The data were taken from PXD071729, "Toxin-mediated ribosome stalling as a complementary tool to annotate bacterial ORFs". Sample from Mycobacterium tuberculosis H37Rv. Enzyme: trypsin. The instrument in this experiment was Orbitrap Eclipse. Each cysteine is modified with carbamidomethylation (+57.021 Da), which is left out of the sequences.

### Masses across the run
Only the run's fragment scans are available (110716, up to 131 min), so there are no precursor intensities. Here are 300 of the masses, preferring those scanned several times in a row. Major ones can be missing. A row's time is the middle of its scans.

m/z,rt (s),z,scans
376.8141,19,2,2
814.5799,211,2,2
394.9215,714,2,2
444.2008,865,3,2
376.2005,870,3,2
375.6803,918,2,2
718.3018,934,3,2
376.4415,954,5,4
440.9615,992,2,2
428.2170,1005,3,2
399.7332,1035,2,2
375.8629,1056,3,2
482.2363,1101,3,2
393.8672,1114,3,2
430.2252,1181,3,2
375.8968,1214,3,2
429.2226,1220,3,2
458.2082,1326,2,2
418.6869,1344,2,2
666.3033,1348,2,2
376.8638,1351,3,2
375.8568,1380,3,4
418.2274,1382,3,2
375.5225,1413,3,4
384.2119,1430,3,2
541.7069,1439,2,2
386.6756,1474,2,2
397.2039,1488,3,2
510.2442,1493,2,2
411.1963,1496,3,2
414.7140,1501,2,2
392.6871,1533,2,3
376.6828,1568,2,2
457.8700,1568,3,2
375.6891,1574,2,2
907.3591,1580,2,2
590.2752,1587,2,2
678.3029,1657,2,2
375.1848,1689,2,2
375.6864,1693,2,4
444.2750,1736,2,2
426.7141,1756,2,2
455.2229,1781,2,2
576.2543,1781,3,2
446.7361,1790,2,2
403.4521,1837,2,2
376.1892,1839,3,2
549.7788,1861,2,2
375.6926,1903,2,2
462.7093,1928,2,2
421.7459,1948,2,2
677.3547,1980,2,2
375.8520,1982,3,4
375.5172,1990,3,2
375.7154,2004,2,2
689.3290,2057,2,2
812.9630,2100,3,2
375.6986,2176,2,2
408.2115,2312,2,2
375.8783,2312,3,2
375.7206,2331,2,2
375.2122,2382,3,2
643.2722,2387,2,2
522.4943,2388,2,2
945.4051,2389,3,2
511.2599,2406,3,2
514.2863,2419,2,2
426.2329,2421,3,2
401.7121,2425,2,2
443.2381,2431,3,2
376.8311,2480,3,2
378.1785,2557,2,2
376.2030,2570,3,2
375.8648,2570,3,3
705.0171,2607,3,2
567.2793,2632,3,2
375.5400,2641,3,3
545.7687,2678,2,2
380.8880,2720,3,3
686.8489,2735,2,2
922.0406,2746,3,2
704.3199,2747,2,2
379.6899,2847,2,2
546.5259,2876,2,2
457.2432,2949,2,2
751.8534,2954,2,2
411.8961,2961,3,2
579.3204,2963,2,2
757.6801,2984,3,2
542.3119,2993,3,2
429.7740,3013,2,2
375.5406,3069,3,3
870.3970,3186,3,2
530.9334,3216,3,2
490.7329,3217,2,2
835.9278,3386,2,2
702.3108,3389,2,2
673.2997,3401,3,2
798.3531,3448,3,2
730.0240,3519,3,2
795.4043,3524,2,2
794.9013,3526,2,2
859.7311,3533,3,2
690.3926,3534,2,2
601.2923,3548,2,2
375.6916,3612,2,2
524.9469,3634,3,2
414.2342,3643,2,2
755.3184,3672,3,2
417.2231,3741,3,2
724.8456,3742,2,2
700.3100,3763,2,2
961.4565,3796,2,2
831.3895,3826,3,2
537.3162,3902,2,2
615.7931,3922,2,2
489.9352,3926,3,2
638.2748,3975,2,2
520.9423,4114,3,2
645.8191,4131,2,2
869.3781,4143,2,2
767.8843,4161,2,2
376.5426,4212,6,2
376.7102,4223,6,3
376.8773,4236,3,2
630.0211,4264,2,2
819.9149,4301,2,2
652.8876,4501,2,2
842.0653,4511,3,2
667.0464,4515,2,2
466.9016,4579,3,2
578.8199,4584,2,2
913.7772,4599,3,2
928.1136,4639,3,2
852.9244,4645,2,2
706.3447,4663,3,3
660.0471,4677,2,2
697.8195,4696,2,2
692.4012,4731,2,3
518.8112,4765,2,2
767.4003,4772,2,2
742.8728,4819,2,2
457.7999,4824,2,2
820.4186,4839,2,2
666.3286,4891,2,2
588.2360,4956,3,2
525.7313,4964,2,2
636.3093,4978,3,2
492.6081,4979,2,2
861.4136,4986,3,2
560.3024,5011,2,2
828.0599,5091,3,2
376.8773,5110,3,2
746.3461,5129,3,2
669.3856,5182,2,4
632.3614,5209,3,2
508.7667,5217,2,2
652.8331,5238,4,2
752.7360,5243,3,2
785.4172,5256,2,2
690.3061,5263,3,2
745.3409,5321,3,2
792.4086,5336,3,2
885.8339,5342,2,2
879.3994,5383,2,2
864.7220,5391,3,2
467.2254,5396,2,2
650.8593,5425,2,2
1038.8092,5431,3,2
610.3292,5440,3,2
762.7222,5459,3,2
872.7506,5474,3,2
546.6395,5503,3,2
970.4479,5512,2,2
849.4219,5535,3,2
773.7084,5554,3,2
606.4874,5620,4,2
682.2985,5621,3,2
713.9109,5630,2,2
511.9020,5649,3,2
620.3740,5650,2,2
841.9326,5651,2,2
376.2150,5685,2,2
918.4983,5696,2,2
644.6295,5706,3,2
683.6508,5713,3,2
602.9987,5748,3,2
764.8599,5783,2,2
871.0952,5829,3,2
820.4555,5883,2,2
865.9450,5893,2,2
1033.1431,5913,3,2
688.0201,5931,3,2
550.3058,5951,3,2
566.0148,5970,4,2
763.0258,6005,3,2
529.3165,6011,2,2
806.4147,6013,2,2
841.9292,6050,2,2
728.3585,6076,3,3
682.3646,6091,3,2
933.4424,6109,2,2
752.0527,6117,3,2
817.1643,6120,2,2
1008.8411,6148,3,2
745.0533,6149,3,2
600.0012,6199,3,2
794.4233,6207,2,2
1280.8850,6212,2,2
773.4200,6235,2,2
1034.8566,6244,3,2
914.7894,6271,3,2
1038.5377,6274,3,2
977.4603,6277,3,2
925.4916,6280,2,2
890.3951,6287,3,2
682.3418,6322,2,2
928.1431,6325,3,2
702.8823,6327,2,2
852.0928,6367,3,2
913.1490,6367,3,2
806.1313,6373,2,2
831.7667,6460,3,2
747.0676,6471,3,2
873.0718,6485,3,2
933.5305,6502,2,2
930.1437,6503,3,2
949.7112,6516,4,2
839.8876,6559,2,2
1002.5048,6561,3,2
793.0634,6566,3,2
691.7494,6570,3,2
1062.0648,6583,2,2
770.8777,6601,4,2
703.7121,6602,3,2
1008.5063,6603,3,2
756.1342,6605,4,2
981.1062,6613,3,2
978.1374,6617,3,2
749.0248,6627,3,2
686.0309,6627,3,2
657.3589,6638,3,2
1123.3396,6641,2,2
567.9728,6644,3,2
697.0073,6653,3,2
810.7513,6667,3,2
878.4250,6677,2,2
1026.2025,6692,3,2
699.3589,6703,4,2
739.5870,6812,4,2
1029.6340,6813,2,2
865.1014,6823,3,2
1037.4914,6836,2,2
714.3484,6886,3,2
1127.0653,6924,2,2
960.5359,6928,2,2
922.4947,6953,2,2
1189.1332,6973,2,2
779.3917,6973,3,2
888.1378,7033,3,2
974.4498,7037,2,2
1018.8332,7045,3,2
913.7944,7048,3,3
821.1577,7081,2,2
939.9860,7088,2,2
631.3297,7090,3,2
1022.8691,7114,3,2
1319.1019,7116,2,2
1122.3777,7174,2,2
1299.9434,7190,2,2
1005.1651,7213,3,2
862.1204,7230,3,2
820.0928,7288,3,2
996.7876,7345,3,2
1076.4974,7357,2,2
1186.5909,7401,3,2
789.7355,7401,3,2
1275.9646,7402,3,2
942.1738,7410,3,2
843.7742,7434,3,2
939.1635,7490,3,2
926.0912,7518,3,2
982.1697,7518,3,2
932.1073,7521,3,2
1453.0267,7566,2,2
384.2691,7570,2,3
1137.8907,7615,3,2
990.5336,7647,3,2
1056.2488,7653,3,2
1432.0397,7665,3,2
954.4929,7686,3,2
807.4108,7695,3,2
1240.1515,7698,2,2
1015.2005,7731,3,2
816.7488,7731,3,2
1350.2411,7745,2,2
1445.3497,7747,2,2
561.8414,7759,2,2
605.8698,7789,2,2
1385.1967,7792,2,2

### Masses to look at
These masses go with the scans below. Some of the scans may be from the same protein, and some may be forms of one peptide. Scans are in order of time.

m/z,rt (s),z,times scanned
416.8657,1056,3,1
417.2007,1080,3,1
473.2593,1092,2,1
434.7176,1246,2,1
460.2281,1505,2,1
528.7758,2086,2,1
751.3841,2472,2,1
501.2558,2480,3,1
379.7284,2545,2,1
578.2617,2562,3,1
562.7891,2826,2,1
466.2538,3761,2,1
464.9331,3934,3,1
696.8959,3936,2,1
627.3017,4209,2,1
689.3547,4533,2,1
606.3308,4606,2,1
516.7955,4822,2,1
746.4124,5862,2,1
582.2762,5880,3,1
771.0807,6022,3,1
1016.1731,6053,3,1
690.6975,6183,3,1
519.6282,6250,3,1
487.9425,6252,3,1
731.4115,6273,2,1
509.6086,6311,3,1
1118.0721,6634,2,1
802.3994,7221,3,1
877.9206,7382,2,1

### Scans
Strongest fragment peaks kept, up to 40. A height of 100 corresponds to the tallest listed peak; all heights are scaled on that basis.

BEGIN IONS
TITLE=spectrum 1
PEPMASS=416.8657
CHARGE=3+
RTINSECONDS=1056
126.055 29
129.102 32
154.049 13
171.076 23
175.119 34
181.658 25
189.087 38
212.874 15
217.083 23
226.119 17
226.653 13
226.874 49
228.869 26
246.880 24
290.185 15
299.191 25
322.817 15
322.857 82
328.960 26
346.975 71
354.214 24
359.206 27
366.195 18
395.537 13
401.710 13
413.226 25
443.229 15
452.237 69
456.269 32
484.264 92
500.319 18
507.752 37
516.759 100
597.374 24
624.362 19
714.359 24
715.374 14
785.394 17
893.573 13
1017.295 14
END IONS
Likeliest peptide: SEETASERPSR
Confidence: 99%
Not ruled out: none found
Peak assignments: 175.119 -> y1 | 359.206 -> y3 | 366.195 -> y6^2 | 401.710 -> y7^2 | 452.237 -> y8^2 | 516.759 -> y9^2 | 217.083 -> b2 | 714.359 -> y6-NH3 | 785.394 -> y7-NH3 | 443.229 -> y8-H2O^2 | 507.752 -> y9-H2O^2 | 189.087 -> a2
Probable second peptide in the scan: RAANAPAPGAKPK, 3+, precursor 416.91. Ions: 413.226 -> b4 | 484.264 -> b5 | 500.319 -> y5 | 597.374 -> y6

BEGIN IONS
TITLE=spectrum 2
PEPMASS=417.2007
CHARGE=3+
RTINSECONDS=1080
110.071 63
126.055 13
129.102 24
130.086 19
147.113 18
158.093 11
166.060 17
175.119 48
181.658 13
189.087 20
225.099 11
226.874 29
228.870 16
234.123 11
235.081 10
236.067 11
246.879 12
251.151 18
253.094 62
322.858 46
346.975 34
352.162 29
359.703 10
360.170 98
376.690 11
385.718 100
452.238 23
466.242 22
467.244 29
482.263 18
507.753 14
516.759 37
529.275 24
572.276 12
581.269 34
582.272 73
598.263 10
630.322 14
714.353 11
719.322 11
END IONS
Likeliest peptide: SEETASERPSR isolated at M+1
Confidence: 80%
Not ruled out: something unlisted (prob. 20%)
Peak assignments: 175.119 -> y1 | 452.238 -> y8^2 | 516.759 -> y9^2 | 581.269 -> y10^2 | 158.093 -> y1-NH3 | 714.353 -> y6-NH3 | 507.753 -> y9-H2O^2 | 572.276 -> y10-H2O^2 | 189.087 -> a2

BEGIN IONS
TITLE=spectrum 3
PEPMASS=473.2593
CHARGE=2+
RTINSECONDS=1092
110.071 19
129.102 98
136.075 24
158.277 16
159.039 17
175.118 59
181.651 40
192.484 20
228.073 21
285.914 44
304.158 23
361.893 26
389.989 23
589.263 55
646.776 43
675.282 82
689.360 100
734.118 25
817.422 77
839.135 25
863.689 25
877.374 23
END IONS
Likeliest peptide: KQGLSGAER
Confidence: 98%
Not ruled out: none found
Peak assignments: 175.118 -> y1 | 304.158 -> y2 | 689.360 -> y7 | 817.422 -> y8

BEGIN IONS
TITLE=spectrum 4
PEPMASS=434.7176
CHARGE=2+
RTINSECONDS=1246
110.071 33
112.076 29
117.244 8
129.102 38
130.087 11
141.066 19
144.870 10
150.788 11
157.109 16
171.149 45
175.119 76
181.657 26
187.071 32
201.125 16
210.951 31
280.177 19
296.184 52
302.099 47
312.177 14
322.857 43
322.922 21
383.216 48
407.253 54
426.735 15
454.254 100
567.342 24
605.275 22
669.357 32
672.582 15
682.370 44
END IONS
Likeliest peptide: ADDLAAHR
Confidence: 99%
Not ruled out: none found
Peak assignments: 175.119 -> y1 | 312.177 -> y2 | 383.216 -> y3 | 454.254 -> y4 | 567.342 -> y5 | 682.370 -> y6 | 187.071 -> b2 | 302.099 -> b3 | 157.109 -> y1-H2O | 110.071 -> imm(H)

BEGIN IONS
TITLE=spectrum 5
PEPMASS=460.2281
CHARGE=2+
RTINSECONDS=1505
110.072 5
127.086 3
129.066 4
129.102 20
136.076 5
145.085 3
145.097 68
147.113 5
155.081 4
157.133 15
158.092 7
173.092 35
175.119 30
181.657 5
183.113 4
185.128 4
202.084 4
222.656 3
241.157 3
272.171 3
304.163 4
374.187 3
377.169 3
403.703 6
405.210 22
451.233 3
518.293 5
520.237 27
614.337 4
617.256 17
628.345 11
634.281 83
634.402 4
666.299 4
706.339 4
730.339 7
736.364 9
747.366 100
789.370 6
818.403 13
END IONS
Likeliest peptide: TALNDTER
Confidence: 99%
Not ruled out: none found
Peak assignments: 175.119 -> y1 | 304.163 -> y2 | 405.210 -> y3 | 520.237 -> y4 | 634.281 -> y5 | 747.366 -> y6 | 374.187 -> y6^2 | 818.403 -> y7 | 173.092 -> b2 | 158.092 -> y1-NH3 | 617.256 -> y5-NH3 | 730.339 -> y6-NH3 | 155.081 -> b2-H2O | 145.097 -> a2 | 157.133 -> internal AL-CO | 185.128 -> internal AL

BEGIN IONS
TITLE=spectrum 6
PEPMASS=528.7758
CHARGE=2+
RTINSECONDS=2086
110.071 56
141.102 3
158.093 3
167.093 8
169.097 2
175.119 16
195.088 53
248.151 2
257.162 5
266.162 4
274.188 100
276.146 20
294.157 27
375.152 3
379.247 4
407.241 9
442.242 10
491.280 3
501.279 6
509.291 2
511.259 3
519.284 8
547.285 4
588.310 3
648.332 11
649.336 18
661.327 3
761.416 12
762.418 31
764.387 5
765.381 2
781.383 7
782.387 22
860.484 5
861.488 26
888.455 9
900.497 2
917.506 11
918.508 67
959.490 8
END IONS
Likeliest peptide: PAGGLSNDAVR
Confidence: 95%
Not ruled out: none found
Peak assignments: 175.119 -> y1 | 274.188 -> y2 | 661.327 -> y6 | 888.455 -> y9 | 959.490 -> y10 | 169.097 -> b2 | 158.093 -> y1-NH3 | 257.162 -> y2-NH3 | 442.242 -> y4-H2O | 141.102 -> a2

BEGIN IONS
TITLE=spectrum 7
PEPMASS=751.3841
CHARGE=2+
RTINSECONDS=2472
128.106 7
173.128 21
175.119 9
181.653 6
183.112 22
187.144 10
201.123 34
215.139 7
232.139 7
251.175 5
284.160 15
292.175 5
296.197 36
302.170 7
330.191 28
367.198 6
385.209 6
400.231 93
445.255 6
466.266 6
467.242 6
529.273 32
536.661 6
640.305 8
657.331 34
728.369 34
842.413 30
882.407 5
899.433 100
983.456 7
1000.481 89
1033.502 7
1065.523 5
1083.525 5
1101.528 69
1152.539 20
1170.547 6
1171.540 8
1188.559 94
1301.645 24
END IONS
Likeliest peptide: VTLSTTGNAQEPAGR
Confidence: 99%
Not ruled out: none found
Peak assignments: 175.119 -> y1 | 232.139 -> y2 | 400.231 -> y4 | 529.273 -> y5 | 657.331 -> y6 | 728.369 -> y7 | 842.413 -> y8 | 899.433 -> y9 | 1000.481 -> y10 | 1101.528 -> y11 | 1188.559 -> y12 | 1301.645 -> y13 | 201.123 -> b2 | 640.305 -> y6-NH3 | 882.407 -> y9-NH3 | 983.456 -> y10-NH3 | 1083.525 -> y11-H2O | 1170.547 -> y12-H2O | 1171.540 -> y12-NH3 | 183.112 -> b2-H2O | 296.197 -> b3-H2O | 173.128 -> a2 | 187.144 -> internal TL-CO | 215.139 -> internal TL | 284.160 -> internal TLS-H2O | 302.170 -> internal TLS

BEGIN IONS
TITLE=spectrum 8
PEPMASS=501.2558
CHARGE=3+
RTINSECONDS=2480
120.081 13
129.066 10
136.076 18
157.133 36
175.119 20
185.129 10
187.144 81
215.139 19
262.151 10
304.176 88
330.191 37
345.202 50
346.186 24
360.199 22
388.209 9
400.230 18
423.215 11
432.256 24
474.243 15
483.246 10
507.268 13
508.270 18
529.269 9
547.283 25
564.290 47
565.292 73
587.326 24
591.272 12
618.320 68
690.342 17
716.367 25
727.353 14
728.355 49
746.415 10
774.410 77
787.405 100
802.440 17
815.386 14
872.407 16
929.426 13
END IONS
The same neutral mass as scan 7, in a different charge state and at about the same time. The peaks in common include that scan's y1, y4, y5 and y7.
Likeliest peptide: VTLSTTGNAQEPAGR
Confidence: 90%
Not ruled out: none found
Peak assignments: 175.119 -> y1 | 400.230 -> y4 | 529.269 -> y5 | 728.355 -> y7 | 774.410 -> b8

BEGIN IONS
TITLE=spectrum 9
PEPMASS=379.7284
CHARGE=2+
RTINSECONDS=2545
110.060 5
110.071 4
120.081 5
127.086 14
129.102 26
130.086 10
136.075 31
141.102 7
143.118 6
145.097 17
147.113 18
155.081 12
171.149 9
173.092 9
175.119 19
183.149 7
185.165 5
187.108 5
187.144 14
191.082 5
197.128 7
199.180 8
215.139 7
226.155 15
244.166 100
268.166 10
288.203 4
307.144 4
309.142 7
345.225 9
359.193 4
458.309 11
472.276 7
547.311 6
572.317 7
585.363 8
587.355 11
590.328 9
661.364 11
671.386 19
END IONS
Likeliest peptide: ATLIDPK isolated at M+1
Confidence: 99%
Not ruled out: none found
Peak assignments: 147.113 -> y1 | 244.166 -> y2 | 359.193 -> y3 | 472.276 -> y4 | 585.363 -> y5 | 173.092 -> b2 | 129.102 -> y1-H2O | 130.086 -> y1-NH3 | 226.155 -> y2-H2O | 155.081 -> b2-H2O | 268.166 -> b3-H2O | 145.097 -> a2

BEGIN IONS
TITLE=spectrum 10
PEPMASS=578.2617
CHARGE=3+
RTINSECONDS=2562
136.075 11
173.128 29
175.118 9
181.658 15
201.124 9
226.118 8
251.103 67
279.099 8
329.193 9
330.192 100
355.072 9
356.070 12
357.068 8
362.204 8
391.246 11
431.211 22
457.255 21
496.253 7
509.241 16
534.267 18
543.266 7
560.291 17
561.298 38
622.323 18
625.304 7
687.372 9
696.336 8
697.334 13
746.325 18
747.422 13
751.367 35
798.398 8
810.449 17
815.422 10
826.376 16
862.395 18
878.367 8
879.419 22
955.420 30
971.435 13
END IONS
Likeliest peptide: IADYGQNPQAACDGPR
Confidence: 90%
Not ruled out: none found
Peak assignments: 175.118 -> y1 | 329.193 -> y3 | 746.325 -> y7 | 971.435 -> y9 | 136.075 -> imm(Y)
Probable second peptide in the scan: DYQELM[+15.9949]NTK, 2+, precursor 579.26. Ions: 279.099 -> b2 | 362.204 -> y3 | 509.241 -> y4 | 622.323 -> y5 | 751.367 -> y6 | 879.419 -> y7

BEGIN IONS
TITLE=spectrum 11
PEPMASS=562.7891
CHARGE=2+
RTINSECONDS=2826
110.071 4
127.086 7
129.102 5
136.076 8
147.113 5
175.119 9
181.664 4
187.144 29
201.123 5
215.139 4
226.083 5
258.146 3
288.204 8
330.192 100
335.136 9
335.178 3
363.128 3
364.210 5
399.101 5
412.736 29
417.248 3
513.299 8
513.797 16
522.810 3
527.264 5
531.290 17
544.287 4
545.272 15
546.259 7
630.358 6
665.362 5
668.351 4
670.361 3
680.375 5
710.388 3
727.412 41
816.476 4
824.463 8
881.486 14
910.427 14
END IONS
Likeliest peptide: ENGPPVNELR
Confidence: 99%
Not ruled out: none found
Peak assignments: 175.119 -> y1 | 288.204 -> y2 | 417.248 -> y3 | 531.290 -> y4 | 630.358 -> y5 | 727.412 -> y6 | 364.210 -> y6^2 | 824.463 -> y7 | 412.736 -> y7^2 | 881.486 -> y8 | 710.388 -> y6-NH3 | 226.083 -> b2-H2O

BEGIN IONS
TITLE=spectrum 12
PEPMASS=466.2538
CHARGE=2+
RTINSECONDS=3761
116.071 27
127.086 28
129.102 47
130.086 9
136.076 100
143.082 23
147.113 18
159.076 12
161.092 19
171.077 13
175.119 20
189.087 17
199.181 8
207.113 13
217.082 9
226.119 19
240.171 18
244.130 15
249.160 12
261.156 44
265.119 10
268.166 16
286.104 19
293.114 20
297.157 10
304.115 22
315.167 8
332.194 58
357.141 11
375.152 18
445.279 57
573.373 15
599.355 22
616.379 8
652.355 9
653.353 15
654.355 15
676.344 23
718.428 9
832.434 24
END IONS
Likeliest peptide: VGVSVWER
Confidence: 90%
Not ruled out: none found
Peak assignments: 175.119 -> y1 | 676.344 -> y5 | 832.434 -> y7 | 129.102 -> a2

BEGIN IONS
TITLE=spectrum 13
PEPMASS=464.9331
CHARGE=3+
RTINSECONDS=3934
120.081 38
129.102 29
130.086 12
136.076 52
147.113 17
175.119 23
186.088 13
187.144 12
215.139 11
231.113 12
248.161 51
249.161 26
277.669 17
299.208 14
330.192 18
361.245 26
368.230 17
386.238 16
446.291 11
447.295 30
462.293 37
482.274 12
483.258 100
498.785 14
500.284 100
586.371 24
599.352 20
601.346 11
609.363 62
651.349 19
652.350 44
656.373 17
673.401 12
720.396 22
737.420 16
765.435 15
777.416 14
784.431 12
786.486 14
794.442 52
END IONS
Likeliest peptide: KGISNVGQFTLTK
Confidence: 99%
Not ruled out: none found
Peak assignments: 147.113 -> y1 | 248.161 -> y2 | 361.245 -> y3 | 462.293 -> y4 | 609.363 -> y5 | 737.420 -> y6 | 794.442 -> y7 | 299.208 -> b3 | 386.238 -> b4 | 500.284 -> b5 | 599.352 -> b6 | 656.373 -> b7 | 784.431 -> b8 | 129.102 -> y1-H2O | 130.086 -> y1-NH3 | 720.396 -> y6-NH3 | 777.416 -> y7-NH3 | 368.230 -> b4-H2O | 482.274 -> b5-H2O | 483.258 -> b5-NH3 | 186.088 -> internal GQ | 187.144 -> internal TL-CO | 215.139 -> internal TL | 120.081 -> imm(F)

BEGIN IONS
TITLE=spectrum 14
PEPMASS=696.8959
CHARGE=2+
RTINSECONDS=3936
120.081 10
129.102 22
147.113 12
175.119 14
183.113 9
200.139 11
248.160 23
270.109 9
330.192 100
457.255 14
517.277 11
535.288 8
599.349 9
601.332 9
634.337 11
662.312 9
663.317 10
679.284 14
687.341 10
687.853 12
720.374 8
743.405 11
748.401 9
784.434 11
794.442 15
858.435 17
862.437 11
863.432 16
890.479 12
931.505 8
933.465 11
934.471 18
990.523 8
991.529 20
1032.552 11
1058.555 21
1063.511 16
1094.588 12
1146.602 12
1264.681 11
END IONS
Same neutral mass as scan 13, in a different charge state and at about the same time. The peaks in common include that scan's b6, b8, y1, y2 and y7.
Likeliest peptide: KGISNVGQFTLTK
Confidence: 99%
Not ruled out: none found
Peak assignments: 147.113 -> y1 | 248.160 -> y2 | 794.442 -> y7 | 1094.588 -> y10 | 1264.681 -> y12 | 599.349 -> b6 | 784.434 -> b8 | 931.505 -> b9 | 1032.552 -> b10 | 129.102 -> y1-H2O | 990.523 -> y9-NH3 | 457.255 -> b9-H2O^2 | 120.081 -> imm(F)

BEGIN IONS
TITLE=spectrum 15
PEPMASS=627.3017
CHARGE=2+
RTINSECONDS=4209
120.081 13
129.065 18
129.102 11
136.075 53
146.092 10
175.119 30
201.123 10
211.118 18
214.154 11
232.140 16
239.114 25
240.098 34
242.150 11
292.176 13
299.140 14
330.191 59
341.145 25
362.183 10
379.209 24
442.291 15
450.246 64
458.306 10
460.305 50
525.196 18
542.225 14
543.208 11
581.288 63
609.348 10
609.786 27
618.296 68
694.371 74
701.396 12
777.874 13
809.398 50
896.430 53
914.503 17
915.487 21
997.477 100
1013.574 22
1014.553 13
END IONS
Likeliest peptide: QQTSDLMAFGR
Confidence: 99%
Not ruled out: none found
Peak assignments: 175.119 -> y1 | 232.140 -> y2 | 379.209 -> y3 | 450.246 -> y4 | 581.288 -> y5 | 694.371 -> y6 | 809.398 -> y7 | 896.430 -> y8 | 997.477 -> y9 | 362.183 -> y3-NH3 | 239.114 -> b2-H2O | 240.098 -> b2-NH3 | 341.145 -> b3-NH3 | 542.225 -> b5-H2O | 543.208 -> b5-NH3 | 618.296 -> prec-H2O^2 | 120.081 -> imm(F)

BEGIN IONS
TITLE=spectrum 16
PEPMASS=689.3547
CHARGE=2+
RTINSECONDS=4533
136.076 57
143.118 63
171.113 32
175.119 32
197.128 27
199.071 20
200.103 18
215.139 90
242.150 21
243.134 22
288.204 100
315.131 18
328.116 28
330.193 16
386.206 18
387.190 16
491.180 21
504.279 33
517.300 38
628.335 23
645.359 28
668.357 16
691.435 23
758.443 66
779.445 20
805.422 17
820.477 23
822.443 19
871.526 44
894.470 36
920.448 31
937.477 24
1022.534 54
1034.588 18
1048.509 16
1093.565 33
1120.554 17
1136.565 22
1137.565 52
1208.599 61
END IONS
Likeliest peptide: AVADSDEFVVAVR
Confidence: 90%
Not ruled out: none found
Peak assignments: 175.119 -> y1 | 1136.565 -> y10 | 171.113 -> b2 | 242.150 -> b3 | 143.118 -> a2

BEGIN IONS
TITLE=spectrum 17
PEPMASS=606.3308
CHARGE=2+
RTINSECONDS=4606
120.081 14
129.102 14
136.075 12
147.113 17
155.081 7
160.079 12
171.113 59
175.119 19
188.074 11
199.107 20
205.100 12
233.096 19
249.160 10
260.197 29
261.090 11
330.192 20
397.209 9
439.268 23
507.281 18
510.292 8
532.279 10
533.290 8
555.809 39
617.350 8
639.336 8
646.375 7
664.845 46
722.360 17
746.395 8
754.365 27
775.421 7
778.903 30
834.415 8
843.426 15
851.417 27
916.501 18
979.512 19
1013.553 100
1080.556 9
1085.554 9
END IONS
Likeliest peptide: TPPGLEIEDIK
Confidence: 99%
Not ruled out: none found
Peak assignments: 147.113 -> y1 | 260.197 -> y2 | 617.350 -> y5 | 746.395 -> y6 | 916.501 -> y8 | 1013.553 -> y9 | 507.281 -> y9^2 | 555.809 -> y10^2 | 199.107 -> b2 | 129.102 -> y1-H2O | 171.113 -> a2 | 155.081 -> internal PG | 397.209 -> internal PGLE | 510.292 -> internal PGLEI | 639.336 -> internal PGLEIE

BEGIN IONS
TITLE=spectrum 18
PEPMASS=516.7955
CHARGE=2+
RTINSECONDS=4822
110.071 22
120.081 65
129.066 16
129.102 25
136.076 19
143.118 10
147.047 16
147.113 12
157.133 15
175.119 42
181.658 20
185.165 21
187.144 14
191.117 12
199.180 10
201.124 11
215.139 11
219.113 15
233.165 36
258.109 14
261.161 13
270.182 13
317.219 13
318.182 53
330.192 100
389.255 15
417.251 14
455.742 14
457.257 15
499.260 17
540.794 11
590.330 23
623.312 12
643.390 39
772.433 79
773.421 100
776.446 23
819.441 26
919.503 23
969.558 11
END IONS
Likeliest peptide: not identified

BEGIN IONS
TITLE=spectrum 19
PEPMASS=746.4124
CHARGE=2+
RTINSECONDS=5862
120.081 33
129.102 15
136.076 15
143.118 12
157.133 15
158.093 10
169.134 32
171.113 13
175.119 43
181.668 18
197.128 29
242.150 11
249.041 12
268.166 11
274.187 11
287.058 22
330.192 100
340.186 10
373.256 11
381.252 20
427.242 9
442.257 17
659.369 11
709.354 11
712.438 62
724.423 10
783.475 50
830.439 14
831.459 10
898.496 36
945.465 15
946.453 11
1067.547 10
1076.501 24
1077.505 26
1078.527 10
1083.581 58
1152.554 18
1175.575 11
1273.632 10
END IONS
Likeliest peptide: [-17.0265]-QLAIGQDAPIEVVR
Confidence: 99%
Not ruled out: none found
Peak assignments: 175.119 -> y1 | 274.187 -> y2 | 373.256 -> y3 | 712.438 -> y6 | 783.475 -> y7 | 898.496 -> y8 | 1083.581 -> y10 | 709.354 -> b7 | 158.093 -> y1-NH3 | 197.128 -> a2 | 268.166 -> a3 | 242.150 -> internal AIG | 340.186 -> internal PIE
Probable second peptide in the scan: FAPVMDEVVAAADR, 2+, precursor 745.87. Ions: 830.439 -> y8 | 945.465 -> y9 | 1076.501 -> y10 | 1175.575 -> y11

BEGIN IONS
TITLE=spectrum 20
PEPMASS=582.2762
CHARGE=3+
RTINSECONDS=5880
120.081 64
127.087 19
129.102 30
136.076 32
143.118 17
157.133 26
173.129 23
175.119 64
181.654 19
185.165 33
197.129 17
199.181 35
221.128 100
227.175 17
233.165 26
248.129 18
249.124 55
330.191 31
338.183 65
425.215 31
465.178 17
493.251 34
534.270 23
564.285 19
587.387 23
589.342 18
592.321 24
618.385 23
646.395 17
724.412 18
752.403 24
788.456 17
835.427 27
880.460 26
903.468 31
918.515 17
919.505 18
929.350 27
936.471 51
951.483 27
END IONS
Likeliest peptide: none found

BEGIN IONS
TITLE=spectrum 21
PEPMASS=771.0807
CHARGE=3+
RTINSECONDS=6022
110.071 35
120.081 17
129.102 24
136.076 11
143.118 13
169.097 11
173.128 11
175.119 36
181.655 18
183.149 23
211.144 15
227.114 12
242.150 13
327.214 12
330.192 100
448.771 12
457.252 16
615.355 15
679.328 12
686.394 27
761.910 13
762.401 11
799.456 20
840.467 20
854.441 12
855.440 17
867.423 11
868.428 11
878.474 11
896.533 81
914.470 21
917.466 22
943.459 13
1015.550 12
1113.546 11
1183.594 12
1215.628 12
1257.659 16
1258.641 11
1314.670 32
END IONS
Likeliest peptide: MPILATNVVCTSQPLAAQAGLR
Confidence: 60%
Not ruled out: something unlisted (prob. 40%)
Peak assignments: 175.119 -> y1 | 615.355 -> y6 | 686.394 -> y7 | 896.533 -> y9 | 448.771 -> y9^2 | 840.467 -> b8 | 327.214 -> y3-H2O | 1183.594 -> b11-NH3 | 242.150 -> internal AGL

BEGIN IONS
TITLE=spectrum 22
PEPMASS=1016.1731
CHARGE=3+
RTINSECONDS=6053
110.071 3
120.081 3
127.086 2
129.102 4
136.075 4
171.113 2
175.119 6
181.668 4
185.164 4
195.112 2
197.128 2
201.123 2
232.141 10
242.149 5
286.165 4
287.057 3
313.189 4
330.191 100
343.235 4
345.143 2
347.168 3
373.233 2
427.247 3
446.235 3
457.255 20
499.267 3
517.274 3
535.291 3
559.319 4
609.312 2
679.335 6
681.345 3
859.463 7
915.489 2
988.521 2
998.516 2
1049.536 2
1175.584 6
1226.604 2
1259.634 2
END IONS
Likeliest peptide: VAAAVADSVVTIESVSDQEGMQGSGVIVDGR
Confidence: 90%
Not ruled out: none found
Peak assignments: 175.119 -> y1 | 232.141 -> y2 | 347.168 -> y3 | 446.235 -> y4 | 559.319 -> y5 | 859.463 -> y9 | 1175.584 -> y12 | 171.113 -> b2 | 242.149 -> b3 | 313.189 -> b4

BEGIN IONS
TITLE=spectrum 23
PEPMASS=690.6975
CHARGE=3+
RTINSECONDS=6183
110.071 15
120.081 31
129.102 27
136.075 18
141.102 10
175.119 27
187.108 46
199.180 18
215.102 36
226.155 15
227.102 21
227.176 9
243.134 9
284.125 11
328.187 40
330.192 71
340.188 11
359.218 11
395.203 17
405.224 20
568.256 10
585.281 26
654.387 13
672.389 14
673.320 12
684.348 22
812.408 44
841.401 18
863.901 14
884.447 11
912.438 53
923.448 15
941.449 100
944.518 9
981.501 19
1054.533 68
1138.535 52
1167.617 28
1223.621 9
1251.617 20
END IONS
Likeliest peptide: APKPGELFTFPDHAATLEK isolated at M+1
Confidence: 60%
Not ruled out: something unlisted (prob. 40%)
Peak assignments: 884.447 -> y8 | 981.501 -> y9 | 129.102 -> y1-H2O | 1167.617 -> b11-H2O | 141.102 -> a2 | 684.348 -> prec-H2O^3 | 110.071 -> imm(H) | 120.081 -> imm(F)

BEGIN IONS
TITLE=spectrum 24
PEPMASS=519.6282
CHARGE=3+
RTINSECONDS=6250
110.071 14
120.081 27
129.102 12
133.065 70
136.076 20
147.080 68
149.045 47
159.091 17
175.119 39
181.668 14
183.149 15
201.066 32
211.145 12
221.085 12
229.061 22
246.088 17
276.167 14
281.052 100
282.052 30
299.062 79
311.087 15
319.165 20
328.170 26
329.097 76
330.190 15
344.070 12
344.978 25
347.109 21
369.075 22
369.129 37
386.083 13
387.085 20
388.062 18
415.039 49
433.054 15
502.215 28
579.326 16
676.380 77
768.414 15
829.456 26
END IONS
Likeliest peptide: RPYHTIIPGFVTR
Confidence: 99%
Not ruled out: none found
Peak assignments: 175.119 -> y1 | 276.167 -> y2 | 579.326 -> y5 | 676.380 -> y6 | 328.170 -> b5^2 | 768.414 -> b6 | 319.165 -> b5-H2O^2 | 110.071 -> imm(H) | 120.081 -> imm(F) | 136.076 -> imm(Y)

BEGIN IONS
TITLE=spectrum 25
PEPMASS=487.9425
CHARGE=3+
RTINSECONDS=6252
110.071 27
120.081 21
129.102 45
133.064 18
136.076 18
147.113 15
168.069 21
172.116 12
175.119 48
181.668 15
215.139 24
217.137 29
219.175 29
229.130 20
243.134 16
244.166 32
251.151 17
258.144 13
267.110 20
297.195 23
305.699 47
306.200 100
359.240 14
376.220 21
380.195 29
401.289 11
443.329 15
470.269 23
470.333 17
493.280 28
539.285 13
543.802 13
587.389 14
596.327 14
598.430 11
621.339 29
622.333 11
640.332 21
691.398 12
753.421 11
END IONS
Likeliest peptide: MLLHTILTYTQK
Confidence: 99%
Not ruled out: none found
Peak assignments: 147.113 -> y1 | 376.220 -> y3 | 539.285 -> y4 | 640.332 -> y5 | 753.421 -> y6 | 596.327 -> b5 | 543.802 -> b9^2 | 129.102 -> y1-H2O | 258.144 -> y2-NH3 | 691.398 -> b6-H2O | 217.137 -> a2 | 110.071 -> imm(H) | 136.076 -> imm(Y)
Probable second peptide in the scan: HEILQLELLKPK, 3+, precursor 487.63. Ions: 244.166 -> y2 | 267.110 -> b2 | 380.195 -> b3 | 493.280 -> b4 | 598.430 -> y5 | 621.339 -> b5

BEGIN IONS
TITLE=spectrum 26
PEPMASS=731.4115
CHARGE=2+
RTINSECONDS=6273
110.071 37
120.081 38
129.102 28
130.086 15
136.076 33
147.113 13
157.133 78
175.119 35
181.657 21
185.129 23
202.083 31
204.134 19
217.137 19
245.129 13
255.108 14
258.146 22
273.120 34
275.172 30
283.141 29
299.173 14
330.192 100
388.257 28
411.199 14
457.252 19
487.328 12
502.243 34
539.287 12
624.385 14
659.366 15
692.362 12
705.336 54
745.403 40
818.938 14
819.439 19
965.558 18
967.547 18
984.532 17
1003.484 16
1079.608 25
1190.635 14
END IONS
Likeliest peptide: MLLHTILTYTQK
Confidence: 90%
Not ruled out: none found
Peak assignments: 147.113 -> y1 | 275.172 -> y2 | 539.287 -> y4 | 967.547 -> y8 | 245.129 -> b2 | 129.102 -> y1-H2O | 130.086 -> y1-NH3 | 258.146 -> y2-NH3 | 217.137 -> a2 | 110.071 -> imm(H) | 136.076 -> imm(Y)
Probable second peptide in the scan: AINSAVFPGQQGGPLMHVIAGK, 3+, precursor 731.39. Ions: 185.129 -> b2 | 204.134 -> y2 | 299.173 -> b3 | 388.257 -> y4 | 487.328 -> y5 | 624.385 -> y6 | 965.558 -> y9 | 1079.608 -> y11

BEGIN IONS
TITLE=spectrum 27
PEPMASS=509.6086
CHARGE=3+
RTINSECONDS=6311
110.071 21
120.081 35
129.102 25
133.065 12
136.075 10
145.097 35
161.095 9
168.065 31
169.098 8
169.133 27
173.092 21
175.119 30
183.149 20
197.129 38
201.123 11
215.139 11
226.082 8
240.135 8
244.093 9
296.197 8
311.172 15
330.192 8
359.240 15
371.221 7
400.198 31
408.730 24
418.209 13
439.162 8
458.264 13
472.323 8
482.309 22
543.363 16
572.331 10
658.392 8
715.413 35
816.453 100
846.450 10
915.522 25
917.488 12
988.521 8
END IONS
Likeliest peptide: TAENPVVPFHLFR
Confidence: 90%
Not ruled out: none found
Peak assignments: 175.119 -> y1 | 572.331 -> y4 | 816.453 -> y6 | 408.730 -> y6^2 | 915.522 -> y7 | 458.264 -> y7^2 | 173.092 -> b2 | 145.097 -> a2 | 169.133 -> internal PV-CO | 197.129 -> internal PV | 226.082 -> internal EN-H2O | 244.093 -> internal EN | 296.197 -> internal PVV | 311.172 -> internal NPV | 110.071 -> imm(H) | 120.081 -> imm(F)

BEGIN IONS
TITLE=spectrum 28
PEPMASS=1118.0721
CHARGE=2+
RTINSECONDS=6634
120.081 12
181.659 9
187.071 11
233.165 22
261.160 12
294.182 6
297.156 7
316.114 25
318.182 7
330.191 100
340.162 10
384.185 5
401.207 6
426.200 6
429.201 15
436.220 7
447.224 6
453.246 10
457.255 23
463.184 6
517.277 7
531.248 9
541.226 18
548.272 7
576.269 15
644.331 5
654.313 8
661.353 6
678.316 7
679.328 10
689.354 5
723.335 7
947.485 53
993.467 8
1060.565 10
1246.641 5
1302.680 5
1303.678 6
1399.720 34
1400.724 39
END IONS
Likeliest peptide: FIGEEIFPGGQLPAQEDIFK
Confidence: 99%
Not ruled out: none found
Peak assignments: 294.182 -> y2 | 947.485 -> y8 | 1060.565 -> y9 | 1302.680 -> y12 | 1399.720 -> y13 | 261.160 -> b2 | 318.182 -> b3 | 447.224 -> b4 | 576.269 -> b5 | 689.354 -> b6 | 233.165 -> a2 | 548.272 -> a5 | 661.353 -> a6 | 297.156 -> internal PAQ | 316.114 -> internal GEE | 340.162 -> internal PGGQ | 426.200 -> internal PAQE | 429.201 -> internal IGEE | 453.246 -> internal PGGQL | 541.226 -> internal PAQED | 654.313 -> internal PAQEDI | 120.081 -> imm(F) | 1303.678 -> y12 isotope | 1400.724 -> y13 isotope

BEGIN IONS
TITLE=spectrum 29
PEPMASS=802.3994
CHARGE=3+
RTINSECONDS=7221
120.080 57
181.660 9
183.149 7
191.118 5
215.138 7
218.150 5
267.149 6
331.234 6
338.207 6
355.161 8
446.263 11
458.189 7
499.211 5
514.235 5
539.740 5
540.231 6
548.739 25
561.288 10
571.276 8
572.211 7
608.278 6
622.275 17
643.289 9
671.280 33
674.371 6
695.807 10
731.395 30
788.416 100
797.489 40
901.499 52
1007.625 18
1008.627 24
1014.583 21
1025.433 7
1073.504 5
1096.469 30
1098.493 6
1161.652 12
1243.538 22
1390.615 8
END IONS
Likeliest peptide: unknown
A peptide near this m/z would explain some peaks: GDFDHVPEQAFFLIGGLDDLAK, 3+, precursor 802.07. Ions: 218.150 -> y2 | 331.234 -> y3 | 446.263 -> y4 | 561.288 -> y5 | 572.211 -> b5 | 671.280 -> b6 | 674.371 -> y6 | 731.395 -> y7 | 788.416 -> y8 | 901.499 -> y9 | 1014.583 -> y10 | 1025.433 -> b9 | 1096.469 -> b10 | 1161.652 -> y11 | 1243.538 -> b11 | 1390.615 -> b12

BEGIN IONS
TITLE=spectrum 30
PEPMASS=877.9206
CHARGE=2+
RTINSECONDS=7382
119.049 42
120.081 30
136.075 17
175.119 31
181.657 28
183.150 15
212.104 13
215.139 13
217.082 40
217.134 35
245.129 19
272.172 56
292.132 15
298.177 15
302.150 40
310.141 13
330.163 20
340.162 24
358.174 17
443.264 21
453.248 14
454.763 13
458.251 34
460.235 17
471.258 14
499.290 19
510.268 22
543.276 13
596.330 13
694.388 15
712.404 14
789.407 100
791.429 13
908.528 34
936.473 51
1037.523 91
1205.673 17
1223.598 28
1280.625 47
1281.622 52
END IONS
Likeliest peptide: [+42.0106]-STPFGWTFPYAWPR
Confidence: 99%
Not ruled out: none found
Peak assignments: 175.119 -> y1 | 272.172 -> y2 | 458.251 -> y3 | 789.407 -> y6 | 936.473 -> y7 | 1037.523 -> y8 | 1223.598 -> y9 | 1280.625 -> y10 | 310.141 -> b3-H2O | 217.134 -> internal PF-CO | 245.129 -> internal PF | 302.150 -> internal PFG | 120.081 -> imm(F) | 136.075 -> imm(Y) | 1281.622 -> y10 isotope

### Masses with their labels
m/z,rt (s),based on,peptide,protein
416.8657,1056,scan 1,SEETASERPSR,efpA
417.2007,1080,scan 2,SEETASERPSR isolated at M+1 (uncertain),"efpA, if the peptide is right"
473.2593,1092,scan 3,KQGLSGAER,papA5
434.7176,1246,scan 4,ADDLAAHR,ggtA
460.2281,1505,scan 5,TALNDTER,efpA
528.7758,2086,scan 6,PAGGLSNDAVR,Possible glycosyl hydrolase (O53444)
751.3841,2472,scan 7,VTLSTTGNAQEPAGR,htrA1
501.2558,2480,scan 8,VTLSTTGNAQEPAGR,htrA1
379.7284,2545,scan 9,ATLIDPK isolated at M+1,ggtA
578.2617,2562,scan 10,IADYGQNPQAACDGPR,ggtA
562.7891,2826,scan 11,ENGPPVNELR,Possible glycosyl hydrolase (O53444)
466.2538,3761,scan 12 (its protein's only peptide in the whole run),VGVSVWER,Conserved protein (O53240) (rests on one peptide)
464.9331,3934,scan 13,KGISNVGQFTLTK,umaA
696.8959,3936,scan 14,KGISNVGQFTLTK,umaA
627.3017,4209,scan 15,QQTSDLMAFGR,papA5
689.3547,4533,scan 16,AVADSDEFVVAVR,htrA1
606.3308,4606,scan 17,TPPGLEIEDIK,papA5
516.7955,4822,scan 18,unassigned,-
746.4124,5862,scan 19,[-17.0265]-QLAIGQDAPIEVVR,htrA1
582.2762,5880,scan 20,unassigned,-
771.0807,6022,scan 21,MPILATNVVCTSQPLAAQAGLR (uncertain),"ggtA, if the peptide is right"
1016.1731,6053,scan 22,VAAAVADSVVTIESVSDQEGMQGSGVIVDGR,htrA1
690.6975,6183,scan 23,APKPGELFTFPDHAATLEK isolated at M+1 (uncertain),"ggtA, if the peptide is right"
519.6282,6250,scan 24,RPYHTIIPGFVTR,ggtA
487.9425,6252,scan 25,MLLHTILTYTQK,umaA
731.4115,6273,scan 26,MLLHTILTYTQK,umaA
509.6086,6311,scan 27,TAENPVVPFHLFR,efpA
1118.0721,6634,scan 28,FIGEEIFPGGQLPAQEDIFK,umaA
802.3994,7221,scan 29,unassigned,-
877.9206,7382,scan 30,[+42.0106]-STPFGWTFPYAWPR,ggtA

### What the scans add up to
- Scans 1, 5 and 27: 3 peptides of Uncharacterized MFS-type transporter EfpA (efpA, P9WJY5). These scans cover residues 2-9, 30-40 and 290-302 of its 530 residues. Scan 2 may belong here too.
- Scans 3, 15 and 17: 3 peptides of Phthiocerol/phthiodiolone dimycocerosyl transferase (papA5, P9WIN5). These scans cover residues 175-183, 221-231 and 355-365 of its 422 residues.
- Scans 4, 9, 10, 24 and 30: 5 peptides of Glutathione hydrolase proenzyme (ggtA, A0ABD4PUR2). These scans cover residues 2-15, 229-236, 328-334, 406-418 and 445-460 of its 527 residues. Scans 21 and 23 may belong here too.
- Scans 6 and 11: 2 peptides of Possible glycosyl hydrolase (Rv1096, O53444). These scans cover residues 143-153 and 243-252 of its 291 residues.
- Scans 7, 8, 16, 19 and 22: 4 peptides of Probable serine protease HtrA1 (htrA1, O06291). These scans cover residues 214-228, 232-262 and 486-512 of its 528 residues.
- Scans 13, 14, 25, 26 and 28: 3 peptides of S-adenosylmethionine-dependent methyltransferase UmaA (umaA, Q6MX39). These scans cover residues 163-174, 193-212 and 274-286 of its 286 residues.